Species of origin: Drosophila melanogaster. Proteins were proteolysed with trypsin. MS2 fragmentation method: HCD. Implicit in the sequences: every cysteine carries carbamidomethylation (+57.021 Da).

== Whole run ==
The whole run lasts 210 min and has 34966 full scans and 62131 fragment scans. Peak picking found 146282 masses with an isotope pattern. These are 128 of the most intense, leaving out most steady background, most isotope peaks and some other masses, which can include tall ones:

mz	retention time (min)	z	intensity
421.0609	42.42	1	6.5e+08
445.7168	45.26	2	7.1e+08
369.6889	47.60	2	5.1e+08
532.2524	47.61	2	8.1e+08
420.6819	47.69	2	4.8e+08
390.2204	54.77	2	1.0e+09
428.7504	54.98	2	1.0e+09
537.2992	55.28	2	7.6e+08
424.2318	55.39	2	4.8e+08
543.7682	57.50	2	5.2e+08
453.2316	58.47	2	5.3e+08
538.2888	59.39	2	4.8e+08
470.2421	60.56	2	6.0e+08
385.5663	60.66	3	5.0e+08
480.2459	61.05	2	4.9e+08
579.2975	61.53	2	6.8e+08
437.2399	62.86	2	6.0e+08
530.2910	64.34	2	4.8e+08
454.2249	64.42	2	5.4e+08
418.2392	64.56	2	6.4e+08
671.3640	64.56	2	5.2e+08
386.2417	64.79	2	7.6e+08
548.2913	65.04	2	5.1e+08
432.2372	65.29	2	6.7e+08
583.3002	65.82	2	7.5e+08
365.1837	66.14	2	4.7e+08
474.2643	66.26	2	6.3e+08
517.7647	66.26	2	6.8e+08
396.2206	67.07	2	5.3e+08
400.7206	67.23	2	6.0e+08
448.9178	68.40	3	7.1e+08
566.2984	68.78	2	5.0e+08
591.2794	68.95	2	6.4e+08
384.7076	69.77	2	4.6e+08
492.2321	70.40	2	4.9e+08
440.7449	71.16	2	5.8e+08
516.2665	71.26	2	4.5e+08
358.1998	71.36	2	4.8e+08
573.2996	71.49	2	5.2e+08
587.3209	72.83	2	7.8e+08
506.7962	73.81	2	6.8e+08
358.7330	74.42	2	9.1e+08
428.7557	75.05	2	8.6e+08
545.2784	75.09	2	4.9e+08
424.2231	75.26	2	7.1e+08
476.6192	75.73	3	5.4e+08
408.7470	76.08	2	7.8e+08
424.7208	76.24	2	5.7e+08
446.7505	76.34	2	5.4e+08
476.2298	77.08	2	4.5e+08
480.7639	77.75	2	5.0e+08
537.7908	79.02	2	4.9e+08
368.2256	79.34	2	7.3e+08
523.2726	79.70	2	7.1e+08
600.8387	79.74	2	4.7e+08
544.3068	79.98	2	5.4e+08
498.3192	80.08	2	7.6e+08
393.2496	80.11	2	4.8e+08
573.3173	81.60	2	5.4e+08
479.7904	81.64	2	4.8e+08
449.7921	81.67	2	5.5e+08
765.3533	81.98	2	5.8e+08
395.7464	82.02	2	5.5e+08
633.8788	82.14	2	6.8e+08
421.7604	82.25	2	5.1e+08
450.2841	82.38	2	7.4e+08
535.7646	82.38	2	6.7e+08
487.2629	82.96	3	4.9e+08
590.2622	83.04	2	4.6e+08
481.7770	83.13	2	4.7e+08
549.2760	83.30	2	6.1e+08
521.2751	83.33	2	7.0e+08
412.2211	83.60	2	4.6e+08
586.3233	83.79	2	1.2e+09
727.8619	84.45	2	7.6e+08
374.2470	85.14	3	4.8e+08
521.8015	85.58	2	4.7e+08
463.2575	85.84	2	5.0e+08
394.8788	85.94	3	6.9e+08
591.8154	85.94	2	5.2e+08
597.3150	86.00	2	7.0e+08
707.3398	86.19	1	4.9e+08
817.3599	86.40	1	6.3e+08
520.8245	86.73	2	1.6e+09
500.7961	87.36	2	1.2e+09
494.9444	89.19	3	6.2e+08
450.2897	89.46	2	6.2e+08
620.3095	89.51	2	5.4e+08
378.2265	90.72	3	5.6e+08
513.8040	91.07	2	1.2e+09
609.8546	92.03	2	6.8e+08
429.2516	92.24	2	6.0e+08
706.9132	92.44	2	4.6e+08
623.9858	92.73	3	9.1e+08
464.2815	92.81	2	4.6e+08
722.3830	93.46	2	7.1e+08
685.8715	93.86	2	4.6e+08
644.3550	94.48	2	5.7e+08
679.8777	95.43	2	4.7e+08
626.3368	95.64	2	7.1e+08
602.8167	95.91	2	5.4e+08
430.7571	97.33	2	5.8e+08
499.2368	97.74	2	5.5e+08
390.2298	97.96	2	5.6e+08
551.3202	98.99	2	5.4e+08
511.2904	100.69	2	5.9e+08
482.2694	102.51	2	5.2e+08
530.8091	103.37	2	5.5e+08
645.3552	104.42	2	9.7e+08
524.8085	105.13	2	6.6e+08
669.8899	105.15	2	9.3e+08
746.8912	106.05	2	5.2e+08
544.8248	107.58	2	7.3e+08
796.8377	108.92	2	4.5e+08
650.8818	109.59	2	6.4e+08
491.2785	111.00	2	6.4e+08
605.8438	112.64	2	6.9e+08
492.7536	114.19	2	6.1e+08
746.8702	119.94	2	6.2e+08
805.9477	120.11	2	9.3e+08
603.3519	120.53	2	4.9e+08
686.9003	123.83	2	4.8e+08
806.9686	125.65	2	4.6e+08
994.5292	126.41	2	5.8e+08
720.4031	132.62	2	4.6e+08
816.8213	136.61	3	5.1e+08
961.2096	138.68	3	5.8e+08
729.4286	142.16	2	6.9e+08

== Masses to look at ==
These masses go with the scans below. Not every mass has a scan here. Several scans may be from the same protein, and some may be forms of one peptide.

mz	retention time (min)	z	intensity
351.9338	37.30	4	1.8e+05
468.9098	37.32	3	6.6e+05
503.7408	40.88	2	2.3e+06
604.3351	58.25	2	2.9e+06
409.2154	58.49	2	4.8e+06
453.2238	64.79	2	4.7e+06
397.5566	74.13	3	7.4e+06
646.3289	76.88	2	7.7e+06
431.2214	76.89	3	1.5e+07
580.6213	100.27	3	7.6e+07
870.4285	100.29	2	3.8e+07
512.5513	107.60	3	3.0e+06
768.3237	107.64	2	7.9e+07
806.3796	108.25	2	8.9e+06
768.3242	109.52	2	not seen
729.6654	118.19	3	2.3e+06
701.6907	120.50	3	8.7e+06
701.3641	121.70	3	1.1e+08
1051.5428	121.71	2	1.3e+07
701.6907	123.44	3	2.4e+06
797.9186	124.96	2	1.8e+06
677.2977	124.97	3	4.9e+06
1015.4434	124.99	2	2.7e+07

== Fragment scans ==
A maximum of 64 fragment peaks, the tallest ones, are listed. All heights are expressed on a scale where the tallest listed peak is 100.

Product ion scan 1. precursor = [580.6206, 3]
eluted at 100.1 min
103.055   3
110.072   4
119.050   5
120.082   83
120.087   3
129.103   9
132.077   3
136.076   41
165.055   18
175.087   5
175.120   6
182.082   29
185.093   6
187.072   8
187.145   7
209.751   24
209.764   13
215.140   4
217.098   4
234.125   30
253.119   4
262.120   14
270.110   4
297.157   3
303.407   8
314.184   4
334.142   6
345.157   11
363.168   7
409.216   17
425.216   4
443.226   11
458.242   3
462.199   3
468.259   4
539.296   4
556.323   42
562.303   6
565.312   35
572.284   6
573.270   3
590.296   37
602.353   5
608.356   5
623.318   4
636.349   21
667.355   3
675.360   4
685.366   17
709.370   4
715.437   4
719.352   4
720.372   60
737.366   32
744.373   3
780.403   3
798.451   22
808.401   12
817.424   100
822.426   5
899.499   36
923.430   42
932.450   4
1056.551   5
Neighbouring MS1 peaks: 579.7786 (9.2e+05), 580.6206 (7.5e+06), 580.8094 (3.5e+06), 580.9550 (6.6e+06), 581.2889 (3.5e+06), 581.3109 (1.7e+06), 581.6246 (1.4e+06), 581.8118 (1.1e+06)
What each peak is: 182.08 is y(1), 253.12 is y(2), 623.32 is y(5), 720.37 is y(6), 817.42 is y(7), 409.22 is y(7) 2+, 932.45 is y(8), 314.18 is b(3), 443.23 is b(4), 590.30 is b(5), 737.37 is b(6), 808.40 is b(7), 923.43 is b(8), 744.37 is b(13) 2+, 297.16 is b(3)-NH3, 425.22 is b(4)-H2O, 572.28 is b(5)-H2O, 573.27 is b(5)-NH3, 719.35 is b(6)-H2O, 562.30 is a(5), 709.37 is a(6), 780.40 is a(7), 187.07 is internal AD, 334.14 is internal FAD, 462.20 is internal GQEF, 468.26 is internal PRVD, 539.30 is internal PRVDA, 565.31 is internal PPRVD, 636.35 is internal PPRVDA, 120.08 is Imm-F, 136.08 is Imm-Y
ID: KGQEFFADPPRVDAY (0.99)
Protein: GH23780p (ND-15, Q7K1C0)

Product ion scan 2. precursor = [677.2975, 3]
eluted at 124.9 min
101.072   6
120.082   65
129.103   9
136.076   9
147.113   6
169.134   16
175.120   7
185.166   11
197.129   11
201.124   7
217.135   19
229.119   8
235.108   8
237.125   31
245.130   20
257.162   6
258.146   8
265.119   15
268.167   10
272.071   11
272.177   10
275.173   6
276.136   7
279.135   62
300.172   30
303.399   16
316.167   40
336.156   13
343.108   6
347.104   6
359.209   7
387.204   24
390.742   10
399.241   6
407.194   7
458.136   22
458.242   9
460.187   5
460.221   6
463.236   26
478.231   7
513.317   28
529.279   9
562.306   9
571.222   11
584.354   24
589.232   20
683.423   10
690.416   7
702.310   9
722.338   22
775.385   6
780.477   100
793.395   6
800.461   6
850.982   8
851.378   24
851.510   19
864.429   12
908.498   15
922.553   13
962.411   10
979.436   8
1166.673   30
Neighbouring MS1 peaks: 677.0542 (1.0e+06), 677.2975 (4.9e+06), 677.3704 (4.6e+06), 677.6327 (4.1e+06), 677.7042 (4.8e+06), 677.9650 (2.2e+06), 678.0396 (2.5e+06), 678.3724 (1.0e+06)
What each peak is: 147.11 is y(1), 275.17 is y(2), 463.24 is y(4), 562.31 is y(5), 722.34 is y(6), 851.38 is y(7), 979.44 is y(8), 589.23 is b(5), 702.31 is b(6), 129.10 is y(1)-H2O, 257.16 is y(2)-H2O, 258.15 is y(2)-NH3, 962.41 is y(8)-NH3, 272.07 is b(2)-H2O, 343.11 is b(3)-H2O, 458.14 is b(4)-H2O, 571.22 is b(5)-H2O, 347.10 is internal CAD, 460.19 is internal CADL, 101.07 is Imm-Q, 120.08 is Imm-F
ID: ECADLISDFQECVGMQK (0.99)
Protein: GH23780p (ND-15, Q7K1C0)
Probable co-eluting peptide: TYAAAPFAAPFAAPVAPVAAR [z=3] - 175.12 is y(1), 265.12 is b(2), 336.16 is b(3), 407.19 is b(4), 478.23 is b(5), 513.32 is y(5), 584.35 is y(6), 683.42 is y(7), 780.48 is y(8), 793.40 is b(8), 851.51 is y(9), 864.43 is b(9), 922.55 is y(10), 1166.67 is y(12)

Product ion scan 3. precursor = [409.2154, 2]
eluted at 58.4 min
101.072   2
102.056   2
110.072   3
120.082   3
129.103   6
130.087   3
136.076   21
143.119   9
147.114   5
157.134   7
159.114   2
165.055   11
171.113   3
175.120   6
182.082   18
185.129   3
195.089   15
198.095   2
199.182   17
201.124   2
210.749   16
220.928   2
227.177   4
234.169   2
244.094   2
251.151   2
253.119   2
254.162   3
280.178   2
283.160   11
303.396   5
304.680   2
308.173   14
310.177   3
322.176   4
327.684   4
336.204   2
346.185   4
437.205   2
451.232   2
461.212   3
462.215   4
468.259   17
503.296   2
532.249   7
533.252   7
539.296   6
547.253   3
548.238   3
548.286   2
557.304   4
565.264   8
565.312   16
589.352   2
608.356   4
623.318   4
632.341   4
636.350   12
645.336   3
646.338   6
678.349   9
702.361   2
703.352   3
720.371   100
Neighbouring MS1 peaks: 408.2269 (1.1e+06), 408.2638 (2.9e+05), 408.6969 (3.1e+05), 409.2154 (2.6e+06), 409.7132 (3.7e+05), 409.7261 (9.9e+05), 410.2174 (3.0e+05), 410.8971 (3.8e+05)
Relative to scan 1, the neutral mass is about 922.42 Da lighter. Recurring here: scan 1's y(1), y(2), y(5) and y(6). Shifted by that mass, divided by the ion's charge: that scan's b(13) 2+ to 283.16 (b(5) 2+ here).
What each peak is: 182.08 is y(1), 253.12 is y(2), 623.32 is y(5), 720.37 is y(6), 565.31 is b(5), 283.16 is b(5) 2+, 636.35 is b(6), 702.36 is y(6)-H2O, 548.29 is b(5)-NH3, 608.36 is a(6), 254.16 is internal PR, 468.26 is internal PRVD, 539.30 is internal PRVDA, 136.08 is Imm-Y
ID: PPRVDAY (0.90)
Protein: GH23780p (ND-15, Q7K1C0)

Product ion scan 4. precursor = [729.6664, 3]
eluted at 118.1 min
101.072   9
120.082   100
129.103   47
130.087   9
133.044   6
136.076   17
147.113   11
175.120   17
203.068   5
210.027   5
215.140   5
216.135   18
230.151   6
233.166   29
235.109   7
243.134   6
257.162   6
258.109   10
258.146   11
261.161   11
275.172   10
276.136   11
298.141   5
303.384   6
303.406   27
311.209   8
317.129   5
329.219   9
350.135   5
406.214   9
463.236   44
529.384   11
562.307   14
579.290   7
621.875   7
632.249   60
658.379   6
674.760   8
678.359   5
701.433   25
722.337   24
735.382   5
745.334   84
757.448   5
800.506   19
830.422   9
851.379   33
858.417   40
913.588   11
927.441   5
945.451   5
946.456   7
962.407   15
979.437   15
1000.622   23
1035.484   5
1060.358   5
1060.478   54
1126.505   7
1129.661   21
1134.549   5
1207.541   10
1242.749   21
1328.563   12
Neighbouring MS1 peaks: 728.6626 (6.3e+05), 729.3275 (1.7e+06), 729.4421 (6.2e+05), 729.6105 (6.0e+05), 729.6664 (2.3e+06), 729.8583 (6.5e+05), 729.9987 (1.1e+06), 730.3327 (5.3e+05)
What each peak is: 147.11 is y(1), 275.17 is y(2), 406.21 is y(3), 463.24 is y(4), 562.31 is y(5), 722.34 is y(6), 851.38 is y(7), 979.44 is y(8), 1126.51 is y(9), 1328.56 is y(11), 632.25 is b(5), 745.33 is b(6), 858.42 is b(7), 945.45 is b(8), 1060.48 is b(9), 1207.54 is b(10), 129.10 is y(1)-H2O, 130.09 is y(1)-NH3, 257.16 is y(2)-H2O, 258.15 is y(2)-NH3, 962.41 is y(8)-NH3, 927.44 is b(8)-H2O, 830.42 is a(7), 203.07 is internal SD, 258.11 is internal QE, 276.14 is internal FQ, 317.13 is internal CVG, 350.14 is internal SDF, 101.07 is Imm-Q, 120.08 is Imm-F, 133.04 is Imm-C(cam), 946.46 is b(8) isotope
ID: RECADLISDFQECVGMQK with an M+1 precursor (0.99)
Protein: GH23780p (ND-15, Q7K1C0)

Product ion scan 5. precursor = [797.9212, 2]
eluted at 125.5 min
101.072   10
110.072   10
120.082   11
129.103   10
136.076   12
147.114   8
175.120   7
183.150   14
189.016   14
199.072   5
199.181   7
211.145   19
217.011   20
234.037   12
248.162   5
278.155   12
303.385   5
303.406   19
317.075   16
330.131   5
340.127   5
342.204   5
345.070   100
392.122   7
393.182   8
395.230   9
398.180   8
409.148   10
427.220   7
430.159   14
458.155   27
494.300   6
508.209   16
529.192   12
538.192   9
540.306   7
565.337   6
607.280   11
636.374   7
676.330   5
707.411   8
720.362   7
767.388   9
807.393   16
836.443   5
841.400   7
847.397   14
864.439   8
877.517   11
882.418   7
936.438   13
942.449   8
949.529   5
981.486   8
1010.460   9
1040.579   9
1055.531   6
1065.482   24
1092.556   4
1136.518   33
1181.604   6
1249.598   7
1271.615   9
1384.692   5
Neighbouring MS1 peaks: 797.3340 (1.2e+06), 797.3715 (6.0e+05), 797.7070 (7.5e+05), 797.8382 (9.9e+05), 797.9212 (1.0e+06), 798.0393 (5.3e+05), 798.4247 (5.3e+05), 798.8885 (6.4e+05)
What each peak is: 398.18 is y(3), 841.40 is y(7), 942.45 is y(8), 1055.53 is y(9), 1271.62 is y(11), 1384.69 is y(12), 211.15 is b(2), 540.31 is b(5), 183.15 is a(2), 101.07 is Imm-Q, 110.07 is Imm-H
ID: LPLTDLTGCLINHQ (0.90)
Protein: GH23780p (ND-15, Q7K1C0)

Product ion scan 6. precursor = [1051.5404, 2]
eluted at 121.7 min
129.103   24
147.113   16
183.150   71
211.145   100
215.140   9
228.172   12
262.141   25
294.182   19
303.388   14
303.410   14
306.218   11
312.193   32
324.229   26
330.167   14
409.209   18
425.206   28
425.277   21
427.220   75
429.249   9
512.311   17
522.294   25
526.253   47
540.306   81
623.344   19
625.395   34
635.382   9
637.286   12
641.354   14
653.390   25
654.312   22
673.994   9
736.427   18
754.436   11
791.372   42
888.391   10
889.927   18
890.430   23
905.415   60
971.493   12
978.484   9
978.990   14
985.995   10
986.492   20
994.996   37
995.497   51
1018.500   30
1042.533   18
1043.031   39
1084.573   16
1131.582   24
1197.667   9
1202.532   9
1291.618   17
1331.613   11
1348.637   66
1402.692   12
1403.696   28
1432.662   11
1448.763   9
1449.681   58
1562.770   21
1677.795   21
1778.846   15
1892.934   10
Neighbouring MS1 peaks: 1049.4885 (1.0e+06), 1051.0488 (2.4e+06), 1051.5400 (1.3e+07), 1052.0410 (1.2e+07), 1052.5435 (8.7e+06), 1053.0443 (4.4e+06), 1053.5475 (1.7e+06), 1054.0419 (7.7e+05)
Against scan 5, the neutral mass is about 507.24 Da heavier. The peaks in common include that scan's b(2) and b(5). Moved by the same mass: scan 5's y(3) to 905.42 (y(7) here), y(7) to 1348.64 (y(11) here), y(8) to 1449.68 (y(12) here), y(9) to 1562.77 (y(13) here), y(11) to 1778.85 (y(15) here).
What each peak is: 147.11 is y(1), 262.14 is y(2), 425.21 is y(3), 526.25 is y(4), 654.31 is y(5), 791.37 is y(6), 905.42 is y(7), 1018.50 is y(8), 1131.58 is y(9), 1291.62 is y(10), 1348.64 is y(11), 1449.68 is y(12), 1562.77 is y(13), 1677.80 is y(14), 1778.85 is y(15), 889.93 is y(15) 2+, 995.00 is y(17) 2+, 211.15 is b(2), 324.23 is b(3), 425.28 is b(4), 540.31 is b(5), 653.39 is b(6), 754.44 is b(7), 971.49 is b(9), 1084.57 is b(10), 1197.67 is b(11), 1448.76 is b(13), 978.48 is b(17) 2+, 129.10 is y(1)-H2O, 637.29 is y(5)-NH3, 888.39 is y(7)-NH3, 1331.61 is y(11)-NH3, 1432.66 is y(12)-NH3, 986.00 is y(17)-H2O 2+, 306.22 is b(3)-H2O, 522.29 is b(5)-H2O, 635.38 is b(6)-H2O, 736.43 is b(7)-H2O, 183.15 is a(2), 512.31 is a(5), 625.40 is a(6), 1042.53 is parent-H2O 2+, 1043.03 is parent-NH3 2+, 215.14 is internal LT, 294.18 is internal PLT-H2O, 312.19 is internal PLT, 330.17 is internal LTD, 427.22 is internal PLTD, 641.35 is internal PLTDLT, 890.43 is y(15) 2+ isotope, 978.99 is b(17) 2+ isotope, 986.49 is y(17)-H2O 2+ isotope, 995.50 is y(17) 2+ isotope
ID: LPLTDLTGCLINHQTYDK (0.99)
Protein: GH23780p (ND-15, Q7K1C0)

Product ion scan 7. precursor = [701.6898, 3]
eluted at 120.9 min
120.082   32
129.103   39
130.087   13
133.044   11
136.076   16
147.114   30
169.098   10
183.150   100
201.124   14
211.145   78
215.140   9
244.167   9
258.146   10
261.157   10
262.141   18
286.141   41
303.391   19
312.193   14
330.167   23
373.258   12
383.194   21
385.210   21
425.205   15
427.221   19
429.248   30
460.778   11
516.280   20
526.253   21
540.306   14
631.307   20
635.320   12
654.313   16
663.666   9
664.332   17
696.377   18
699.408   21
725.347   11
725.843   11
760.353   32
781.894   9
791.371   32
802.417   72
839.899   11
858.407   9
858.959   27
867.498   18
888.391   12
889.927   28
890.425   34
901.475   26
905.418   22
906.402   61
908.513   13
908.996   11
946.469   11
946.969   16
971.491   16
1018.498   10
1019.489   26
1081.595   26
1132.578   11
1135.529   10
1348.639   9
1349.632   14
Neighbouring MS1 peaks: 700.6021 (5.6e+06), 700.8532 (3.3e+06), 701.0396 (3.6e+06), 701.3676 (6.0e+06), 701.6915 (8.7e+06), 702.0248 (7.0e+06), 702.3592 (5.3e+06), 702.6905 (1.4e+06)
Relative to scan 6, the neutral mass is about 0.98 Da heavier. The peaks in common include that scan's b(5), b(9), y(1), y(2), y(3), y(4), y(5) and y(6). Moved by the same mass, divided by the ion's charge: scan 6's y(7) to 906.40, y(8) to 1019.49, y(9) to 1132.58, y(11) to 1349.63, y(15) 2+ to 890.43.
What each peak is: 147.11 is y(1), 262.14 is y(2), 425.21 is y(3), 526.25 is y(4), 654.31 is y(5), 791.37 is y(6), 906.40 is y(7), 1019.49 is y(8), 1132.58 is y(9), 1349.63 is y(11), 725.84 is y(12) 2+, 839.90 is y(14) 2+, 890.43 is y(15) 2+, 946.97 is y(16) 2+, 211.15 is b(2), 540.31 is b(5), 971.49 is b(9), 129.10 is y(1)-H2O, 130.09 is y(1)-NH3, 888.39 is y(7)-H2O, 183.15 is a(2), 215.14 is internal LT, 312.19 is internal PLT, 330.17 is internal LTD, 427.22 is internal PLTD, 133.04 is Imm-C(cam), 136.08 is Imm-Y
ID: LPLTDLTGCLIN(deam)HQTYDK (0.90)
Protein: GH23780p (ND-15, Q7K1C0)

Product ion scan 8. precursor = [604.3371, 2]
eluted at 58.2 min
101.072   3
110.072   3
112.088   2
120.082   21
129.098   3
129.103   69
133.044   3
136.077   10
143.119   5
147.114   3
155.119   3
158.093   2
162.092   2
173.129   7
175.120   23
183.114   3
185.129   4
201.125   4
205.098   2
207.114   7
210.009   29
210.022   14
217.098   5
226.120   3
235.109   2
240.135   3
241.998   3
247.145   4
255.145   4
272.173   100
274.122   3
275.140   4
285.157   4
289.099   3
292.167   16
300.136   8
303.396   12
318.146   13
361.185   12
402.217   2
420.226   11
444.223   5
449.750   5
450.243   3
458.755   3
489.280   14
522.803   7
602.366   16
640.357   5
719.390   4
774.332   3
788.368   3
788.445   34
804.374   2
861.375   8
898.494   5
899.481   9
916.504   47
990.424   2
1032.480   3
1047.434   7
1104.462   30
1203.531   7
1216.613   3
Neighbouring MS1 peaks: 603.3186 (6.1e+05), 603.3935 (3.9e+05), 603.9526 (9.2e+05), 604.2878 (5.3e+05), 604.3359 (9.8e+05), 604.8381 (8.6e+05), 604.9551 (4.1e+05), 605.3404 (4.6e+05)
What each peak is: 175.12 is y(1), 361.19 is y(3), 489.28 is y(4), 602.37 is y(5), 788.45 is y(6), 916.50 is y(7), 458.76 is y(7) 2+, 522.80 is y(8) 2+, 292.17 is b(2), 420.23 is b(3), 719.39 is b(5), 158.09 is y(1)-NH3, 898.49 is y(7)-H2O, 899.48 is y(7)-NH3, 449.75 is y(7)-H2O 2+, 450.24 is y(7)-NH3 2+, 275.14 is b(2)-NH3, 402.22 is b(3)-H2O, 101.07 is Imm-Q, 112.09 is Imm-R-NH3, 136.08 is Imm-Y
ID: YKQWLKGER (0.99)
Protein: GH23780p (ND-15, Q7K1C0)

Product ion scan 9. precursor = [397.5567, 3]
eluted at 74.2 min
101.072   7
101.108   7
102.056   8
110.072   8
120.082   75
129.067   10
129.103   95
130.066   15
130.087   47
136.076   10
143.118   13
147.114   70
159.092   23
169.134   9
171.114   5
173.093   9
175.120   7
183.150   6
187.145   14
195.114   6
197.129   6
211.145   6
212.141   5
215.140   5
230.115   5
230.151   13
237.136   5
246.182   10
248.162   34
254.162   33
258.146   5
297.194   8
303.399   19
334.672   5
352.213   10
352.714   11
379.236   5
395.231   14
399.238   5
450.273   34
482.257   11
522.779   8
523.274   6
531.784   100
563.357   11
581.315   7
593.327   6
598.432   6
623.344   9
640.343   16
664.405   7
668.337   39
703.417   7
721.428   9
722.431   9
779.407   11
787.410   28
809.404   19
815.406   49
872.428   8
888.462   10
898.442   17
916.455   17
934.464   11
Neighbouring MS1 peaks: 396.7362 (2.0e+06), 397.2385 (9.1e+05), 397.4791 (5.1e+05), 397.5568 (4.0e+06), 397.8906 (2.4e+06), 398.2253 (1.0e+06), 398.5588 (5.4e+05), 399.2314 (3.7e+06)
What each peak is: 147.11 is y(1), 248.16 is y(2), 395.23 is y(3), 581.32 is y(4), 809.40 is y(6), 531.78 is y(8) 2+, 522.78 is b(8) 2+, 129.10 is y(1)-H2O, 130.09 is y(1)-NH3, 230.15 is y(2)-H2O, 523.27 is y(8)-NH3 2+, 593.33 is b(5)-NH3, 779.41 is b(6)-NH3, 101.11 is a(1), 482.26 is internal PRPM, 668.34 is internal PRPMW, 815.41 is internal PRPMWF, 120.08 is Imm-F, 159.09 is Imm-W
ID: KPRPMWFTK (0.99)
Protein: Large ribosomal subunit protein bL32m (mRpL32, Q9V9Z1)

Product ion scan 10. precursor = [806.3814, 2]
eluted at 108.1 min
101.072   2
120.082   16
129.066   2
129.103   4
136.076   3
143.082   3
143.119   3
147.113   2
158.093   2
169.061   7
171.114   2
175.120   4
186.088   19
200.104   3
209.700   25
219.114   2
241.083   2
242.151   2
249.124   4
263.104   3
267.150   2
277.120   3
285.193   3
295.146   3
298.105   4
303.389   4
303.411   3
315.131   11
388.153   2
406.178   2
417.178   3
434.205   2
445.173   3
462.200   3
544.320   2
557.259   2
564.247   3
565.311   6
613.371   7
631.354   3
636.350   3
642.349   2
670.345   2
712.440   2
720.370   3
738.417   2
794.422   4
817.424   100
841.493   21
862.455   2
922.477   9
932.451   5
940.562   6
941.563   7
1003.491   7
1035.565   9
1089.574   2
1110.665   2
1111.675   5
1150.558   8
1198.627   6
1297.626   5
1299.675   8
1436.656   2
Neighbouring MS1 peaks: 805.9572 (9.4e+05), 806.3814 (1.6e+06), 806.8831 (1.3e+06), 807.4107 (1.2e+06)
Compared with scan 1, the neutral mass is about 128.09 Da lighter. Recurring here: that scan's y(6), y(7) and y(8). Moved by the same mass: that scan's b(3) to 186.09 (b(2) here), b(4) to 315.13 (b(3) here), b(5) to 462.20 (b(4) here).
What each peak is: 720.37 is y(6), 817.42 is y(7), 932.45 is y(8), 1003.49 is y(9), 1150.56 is y(10), 1297.63 is y(11), 186.09 is b(2), 315.13 is b(3), 462.20 is b(4), 169.06 is b(2)-NH3, 298.11 is b(3)-NH3, 445.17 is b(4)-NH3, 158.09 is a(2), 434.21 is a(4), 219.11 is internal FA, 249.12 is internal EF-CO, 267.15 is internal FF-CO, 277.12 is internal EF, 295.15 is internal FF, 565.31 is internal PPRVD, 636.35 is internal PPRVDA, 101.07 is Imm-Q, 120.08 is Imm-F, 136.08 is Imm-Y
ID: GQEFFADPPRVDAY (0.99)
Protein: GH23780p (ND-15, Q7K1C0)

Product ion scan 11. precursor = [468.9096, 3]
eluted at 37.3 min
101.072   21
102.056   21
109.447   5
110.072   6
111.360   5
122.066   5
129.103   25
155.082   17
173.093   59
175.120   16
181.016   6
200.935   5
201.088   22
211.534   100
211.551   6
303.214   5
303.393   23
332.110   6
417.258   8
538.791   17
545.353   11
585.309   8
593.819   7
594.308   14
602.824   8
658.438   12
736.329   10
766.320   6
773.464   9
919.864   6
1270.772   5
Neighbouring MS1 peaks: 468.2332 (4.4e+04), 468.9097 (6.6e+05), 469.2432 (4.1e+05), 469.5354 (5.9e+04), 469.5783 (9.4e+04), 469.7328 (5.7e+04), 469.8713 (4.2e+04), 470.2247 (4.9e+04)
What each peak is: 175.12 is y(1), 303.21 is y(2), 417.26 is y(3), 545.35 is y(4), 658.44 is y(5), 773.46 is y(6), 538.79 is y(9) 2+, 602.82 is y(10) 2+, 201.09 is b(2), 593.82 is y(10)-H2O 2+, 594.31 is y(10)-NH3 2+, 173.09 is a(2), 332.11 is internal TDD, 101.07 is Imm-Q, 102.06 is Imm-E
ID: AEQSTDDLKNKR (0.99)
Protein: Large ribosomal subunit protein bL32m (mRpL32, Q9V9Z1)

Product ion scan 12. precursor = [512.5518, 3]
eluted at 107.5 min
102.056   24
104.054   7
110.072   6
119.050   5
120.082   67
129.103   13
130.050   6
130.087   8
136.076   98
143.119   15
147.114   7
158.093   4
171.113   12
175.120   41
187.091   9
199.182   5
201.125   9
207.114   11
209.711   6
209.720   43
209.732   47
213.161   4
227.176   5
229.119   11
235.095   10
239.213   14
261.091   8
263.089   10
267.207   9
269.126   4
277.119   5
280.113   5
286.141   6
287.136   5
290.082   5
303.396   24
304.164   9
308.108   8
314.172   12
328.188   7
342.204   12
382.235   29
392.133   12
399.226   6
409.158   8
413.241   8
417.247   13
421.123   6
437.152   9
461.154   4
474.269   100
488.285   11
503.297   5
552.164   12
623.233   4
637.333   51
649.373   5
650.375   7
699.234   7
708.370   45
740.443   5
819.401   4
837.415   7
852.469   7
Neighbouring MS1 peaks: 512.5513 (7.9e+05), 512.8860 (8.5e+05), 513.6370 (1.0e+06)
What each peak is: 175.12 is y(1), 304.16 is y(2), 417.25 is y(3), 474.27 is y(4), 637.33 is y(5), 708.37 is y(6), 837.42 is y(7), 263.09 is b(2), 392.13 is b(3), 552.16 is b(4), 699.23 is b(5), 158.09 is y(1)-NH3, 287.14 is y(2)-NH3, 819.40 is y(7)-H2O, 235.10 is a(2), 143.12 is internal GL-CO, 171.11 is internal GL, 261.09 is internal ME, 277.12 is internal FE, 280.11 is internal CF-CO, 290.08 is internal EC, 308.11 is internal CF, 421.12 is internal MEC, 437.15 is internal ECF, 102.06 is Imm-E, 104.05 is Imm-M, 120.08 is Imm-F, 136.08 is Imm-Y
ID: MMECFEAYGLER (0.99)
Protein: GH23780p (ND-15, Q7K1C0)

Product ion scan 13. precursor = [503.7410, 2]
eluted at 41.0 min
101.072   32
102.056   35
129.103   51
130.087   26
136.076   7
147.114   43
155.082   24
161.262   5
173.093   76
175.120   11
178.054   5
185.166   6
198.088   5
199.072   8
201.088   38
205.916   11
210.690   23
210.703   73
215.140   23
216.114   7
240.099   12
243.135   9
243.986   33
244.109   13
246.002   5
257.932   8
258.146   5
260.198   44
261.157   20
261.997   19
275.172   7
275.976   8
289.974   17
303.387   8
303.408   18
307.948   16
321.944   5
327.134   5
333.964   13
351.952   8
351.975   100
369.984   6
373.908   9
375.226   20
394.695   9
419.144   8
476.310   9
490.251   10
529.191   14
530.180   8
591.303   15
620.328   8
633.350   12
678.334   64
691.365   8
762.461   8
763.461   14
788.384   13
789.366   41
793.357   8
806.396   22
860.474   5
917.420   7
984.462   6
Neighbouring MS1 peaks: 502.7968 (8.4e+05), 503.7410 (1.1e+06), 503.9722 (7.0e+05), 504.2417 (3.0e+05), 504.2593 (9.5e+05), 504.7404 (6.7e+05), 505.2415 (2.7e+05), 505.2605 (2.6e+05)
Relative to scan 11, this peptide measures about 398.24 Da lighter. Recurring here: that scan's b(2). Moved by the same mass: scan 11's y(4) to 147.11 (y(1) here), y(5) to 260.20 (y(2) here), y(6) to 375.23 (y(3) here).
What each peak is: 147.11 is y(1), 260.20 is y(2), 375.23 is y(3), 490.25 is y(4), 591.30 is y(5), 678.33 is y(6), 806.40 is y(7), 201.09 is b(2), 129.10 is y(1)-H2O, 130.09 is y(1)-NH3, 788.38 is y(7)-H2O, 789.37 is y(7)-NH3, 394.70 is y(7)-H2O 2+, 917.42 is y(8)-H2O, 173.09 is a(2), 419.14 is internal STDD, 101.07 is Imm-Q, 102.06 is Imm-E
ID: AEQSTDDLK (0.99)
Protein: Large ribosomal subunit protein bL32m (mRpL32, Q9V9Z1)

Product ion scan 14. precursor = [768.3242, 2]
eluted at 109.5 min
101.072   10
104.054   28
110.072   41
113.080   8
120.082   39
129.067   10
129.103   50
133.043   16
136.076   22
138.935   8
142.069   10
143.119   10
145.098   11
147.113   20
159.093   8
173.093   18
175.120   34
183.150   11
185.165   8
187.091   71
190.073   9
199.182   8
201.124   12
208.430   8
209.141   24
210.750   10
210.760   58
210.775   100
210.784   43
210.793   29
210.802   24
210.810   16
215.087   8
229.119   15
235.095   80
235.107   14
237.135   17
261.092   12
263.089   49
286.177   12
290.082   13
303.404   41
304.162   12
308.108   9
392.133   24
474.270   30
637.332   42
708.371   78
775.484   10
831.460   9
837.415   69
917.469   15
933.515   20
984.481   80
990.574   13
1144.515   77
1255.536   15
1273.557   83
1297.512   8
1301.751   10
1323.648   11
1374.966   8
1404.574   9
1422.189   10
Same neutral mass as scan 12, in a different charge state, but 2 min later. The peaks in common include scan 12's b(2), b(3), y(1), y(2), y(4), y(5), y(6) and y(7).
What each peak is: 175.12 is y(1), 304.16 is y(2), 474.27 is y(4), 637.33 is y(5), 708.37 is y(6), 837.42 is y(7), 984.48 is y(8), 1144.52 is y(9), 1273.56 is y(10), 263.09 is b(2), 392.13 is b(3), 235.10 is a(2), 235.11 is internal AY, 261.09 is internal ME, 290.08 is internal EC, 308.11 is internal CF, 104.05 is Imm-M, 120.08 is Imm-F, 133.04 is Imm-C(cam), 136.08 is Imm-Y
ID: MMECFEAYGLER (0.99)
Protein: GH23780p (ND-15, Q7K1C0)

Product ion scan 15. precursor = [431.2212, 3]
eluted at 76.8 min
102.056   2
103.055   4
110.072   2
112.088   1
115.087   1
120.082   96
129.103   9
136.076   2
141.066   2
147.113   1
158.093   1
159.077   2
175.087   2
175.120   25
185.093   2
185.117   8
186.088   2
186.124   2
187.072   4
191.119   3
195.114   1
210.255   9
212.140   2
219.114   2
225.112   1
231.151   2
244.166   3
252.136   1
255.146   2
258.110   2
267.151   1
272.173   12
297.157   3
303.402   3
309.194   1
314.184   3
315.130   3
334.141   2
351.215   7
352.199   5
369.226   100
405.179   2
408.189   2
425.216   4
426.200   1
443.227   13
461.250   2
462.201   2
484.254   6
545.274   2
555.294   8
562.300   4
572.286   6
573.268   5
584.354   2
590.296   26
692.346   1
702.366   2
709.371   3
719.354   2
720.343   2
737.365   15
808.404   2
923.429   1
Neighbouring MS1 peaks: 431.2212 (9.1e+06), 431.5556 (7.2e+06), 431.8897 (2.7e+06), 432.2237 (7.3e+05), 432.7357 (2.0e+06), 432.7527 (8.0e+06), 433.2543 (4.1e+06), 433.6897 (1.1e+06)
Relative to scan 1, the neutral mass is about 448.20 Da lighter. Recurring here: scan 1's b(3), b(4), b(5), b(6), b(7) and b(8). Moved by the same mass, divided by the ion's charge: that scan's y(5) to 175.12 (y(1) here), y(6) to 272.17 (y(2) here), y(7) to 369.23 (y(3) here), y(7) 2+ to 185.12 (y(3) 2+ here), y(8) to 484.25 (y(4) here).
What each peak is: 175.12 is y(1), 272.17 is y(2), 369.23 is y(3), 185.12 is y(3) 2+, 484.25 is y(4), 555.29 is y(5), 702.37 is y(6), 425.22 is y(7) 2+, 186.12 is b(2), 314.18 is b(3), 443.23 is b(4), 590.30 is b(5), 737.37 is b(6), 808.40 is b(7), 923.43 is b(8), 158.09 is y(1)-NH3, 255.15 is y(2)-NH3, 351.22 is y(3)-H2O, 352.20 is y(3)-NH3, 297.16 is b(3)-NH3, 426.20 is b(4)-NH3, 572.29 is b(5)-H2O, 573.27 is b(5)-NH3, 719.35 is b(6)-H2O, 720.34 is b(6)-NH3, 562.30 is a(5), 709.37 is a(6), 159.08 is internal AD-CO, 186.09 is internal GQ, 187.07 is internal AD, 191.12 is internal FA-CO, 195.11 is internal PP, 219.11 is internal FA, 258.11 is internal QE, 315.13 is internal GQE, 334.14 is internal FAD, 405.18 is internal QEF, 462.20 is internal GQEF, 102.06 is Imm-E, 112.09 is Imm-R-NH3, 120.08 is Imm-F
ID: KGQEFFADPPR (0.99)
Protein: GH23780p (ND-15, Q7K1C0)

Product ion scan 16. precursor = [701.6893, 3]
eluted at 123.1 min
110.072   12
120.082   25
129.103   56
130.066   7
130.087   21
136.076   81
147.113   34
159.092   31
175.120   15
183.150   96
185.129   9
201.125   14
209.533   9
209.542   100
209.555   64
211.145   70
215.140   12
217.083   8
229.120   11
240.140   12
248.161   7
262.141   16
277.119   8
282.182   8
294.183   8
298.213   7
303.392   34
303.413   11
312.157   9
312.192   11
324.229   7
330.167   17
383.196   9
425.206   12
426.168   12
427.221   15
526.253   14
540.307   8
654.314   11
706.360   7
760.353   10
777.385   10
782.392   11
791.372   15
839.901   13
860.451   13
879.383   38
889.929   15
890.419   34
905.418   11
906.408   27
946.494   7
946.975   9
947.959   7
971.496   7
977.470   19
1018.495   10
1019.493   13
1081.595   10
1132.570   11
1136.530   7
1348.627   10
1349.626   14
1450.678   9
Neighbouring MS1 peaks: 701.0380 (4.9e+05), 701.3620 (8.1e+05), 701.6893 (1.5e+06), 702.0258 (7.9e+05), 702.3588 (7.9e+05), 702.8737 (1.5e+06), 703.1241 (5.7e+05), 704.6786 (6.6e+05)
Same precursor as scan 7, but 2 min later. Recurring here: that scan's y(6), y(7), y(8), y(9), y(11), y(14) 2+, y(15) 2+ and y(16) 2+.
What each peak is: 147.11 is y(1), 262.14 is y(2), 425.21 is y(3), 526.25 is y(4), 654.31 is y(5), 791.37 is y(6), 906.41 is y(7), 1019.49 is y(8), 1132.57 is y(9), 1349.63 is y(11), 1450.68 is y(12), 782.39 is y(13) 2+, 839.90 is y(14) 2+, 890.42 is y(15) 2+, 946.98 is y(16) 2+, 211.15 is b(2), 324.23 is b(3), 540.31 is b(5), 971.50 is b(9), 129.10 is y(1)-H2O, 130.09 is y(1)-NH3, 183.15 is a(2), 201.13 is internal DL-CO, 215.14 is internal LT, 217.08 is internal TD, 229.12 is internal DL, 294.18 is internal PLT-H2O, 312.16 is internal LTD-H2O, 312.19 is internal PLT, 330.17 is internal LTD, 427.22 is internal PLTD, 110.07 is Imm-H, 136.08 is Imm-Y
ID: LPLTDLTGCLIN(deam)HQTYDK (0.95)
Protein: GH23780p (ND-15, Q7K1C0)

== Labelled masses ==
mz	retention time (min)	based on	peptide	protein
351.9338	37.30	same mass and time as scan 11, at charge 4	AEQSTDDLKNKR	mRpL32
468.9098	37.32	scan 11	AEQSTDDLKNKR	mRpL32
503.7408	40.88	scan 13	AEQSTDDLK	mRpL32
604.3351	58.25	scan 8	YKQWLKGER	ND-15
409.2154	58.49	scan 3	PPRVDAY	ND-15
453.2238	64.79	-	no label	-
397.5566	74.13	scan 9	KPRPMWFTK	mRpL32
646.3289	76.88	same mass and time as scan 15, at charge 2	KGQEFFADPPR	ND-15
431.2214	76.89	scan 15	KGQEFFADPPR	ND-15
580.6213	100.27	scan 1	KGQEFFADPPRVDAY	ND-15
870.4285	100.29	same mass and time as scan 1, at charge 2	KGQEFFADPPRVDAY	ND-15
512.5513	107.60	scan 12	MMECFEAYGLER	ND-15
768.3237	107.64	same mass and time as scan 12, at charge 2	MMECFEAYGLER	ND-15
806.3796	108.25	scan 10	GQEFFADPPRVDAY	ND-15
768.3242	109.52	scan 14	MMECFEAYGLER	ND-15
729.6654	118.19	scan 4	RECADLISDFQECVGMQK with an M+1 precursor	ND-15
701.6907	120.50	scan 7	LPLTDLTGCLIN(deam)HQTYDK	ND-15
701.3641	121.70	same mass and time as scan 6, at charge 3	LPLTDLTGCLINHQTYDK	ND-15
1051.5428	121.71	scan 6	LPLTDLTGCLINHQTYDK	ND-15
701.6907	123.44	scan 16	LPLTDLTGCLIN(deam)HQTYDK	ND-15
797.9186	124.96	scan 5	LPLTDLTGCLINHQ	ND-15
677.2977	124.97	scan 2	ECADLISDFQECVGMQK	ND-15
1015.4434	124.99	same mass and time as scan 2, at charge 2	ECADLISDFQECVGMQK	ND-15

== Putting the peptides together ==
- Scans 1, 2, 3, 4, 5, 6, 7, 8, 10, 12, 14, 15 and 16: 10 peptides of GH23780p (ND-15, Q7K1C0). These scans cover residues 9-26, 34-45, 48-65 and 78-101 of its 101 residues.
- Scans 9, 11 and 13: 3 peptides of Large ribosomal subunit protein bL32m (mRpL32, Q9V9Z1). These scans cover residues 148-159 and 165-173 of its 195 residues.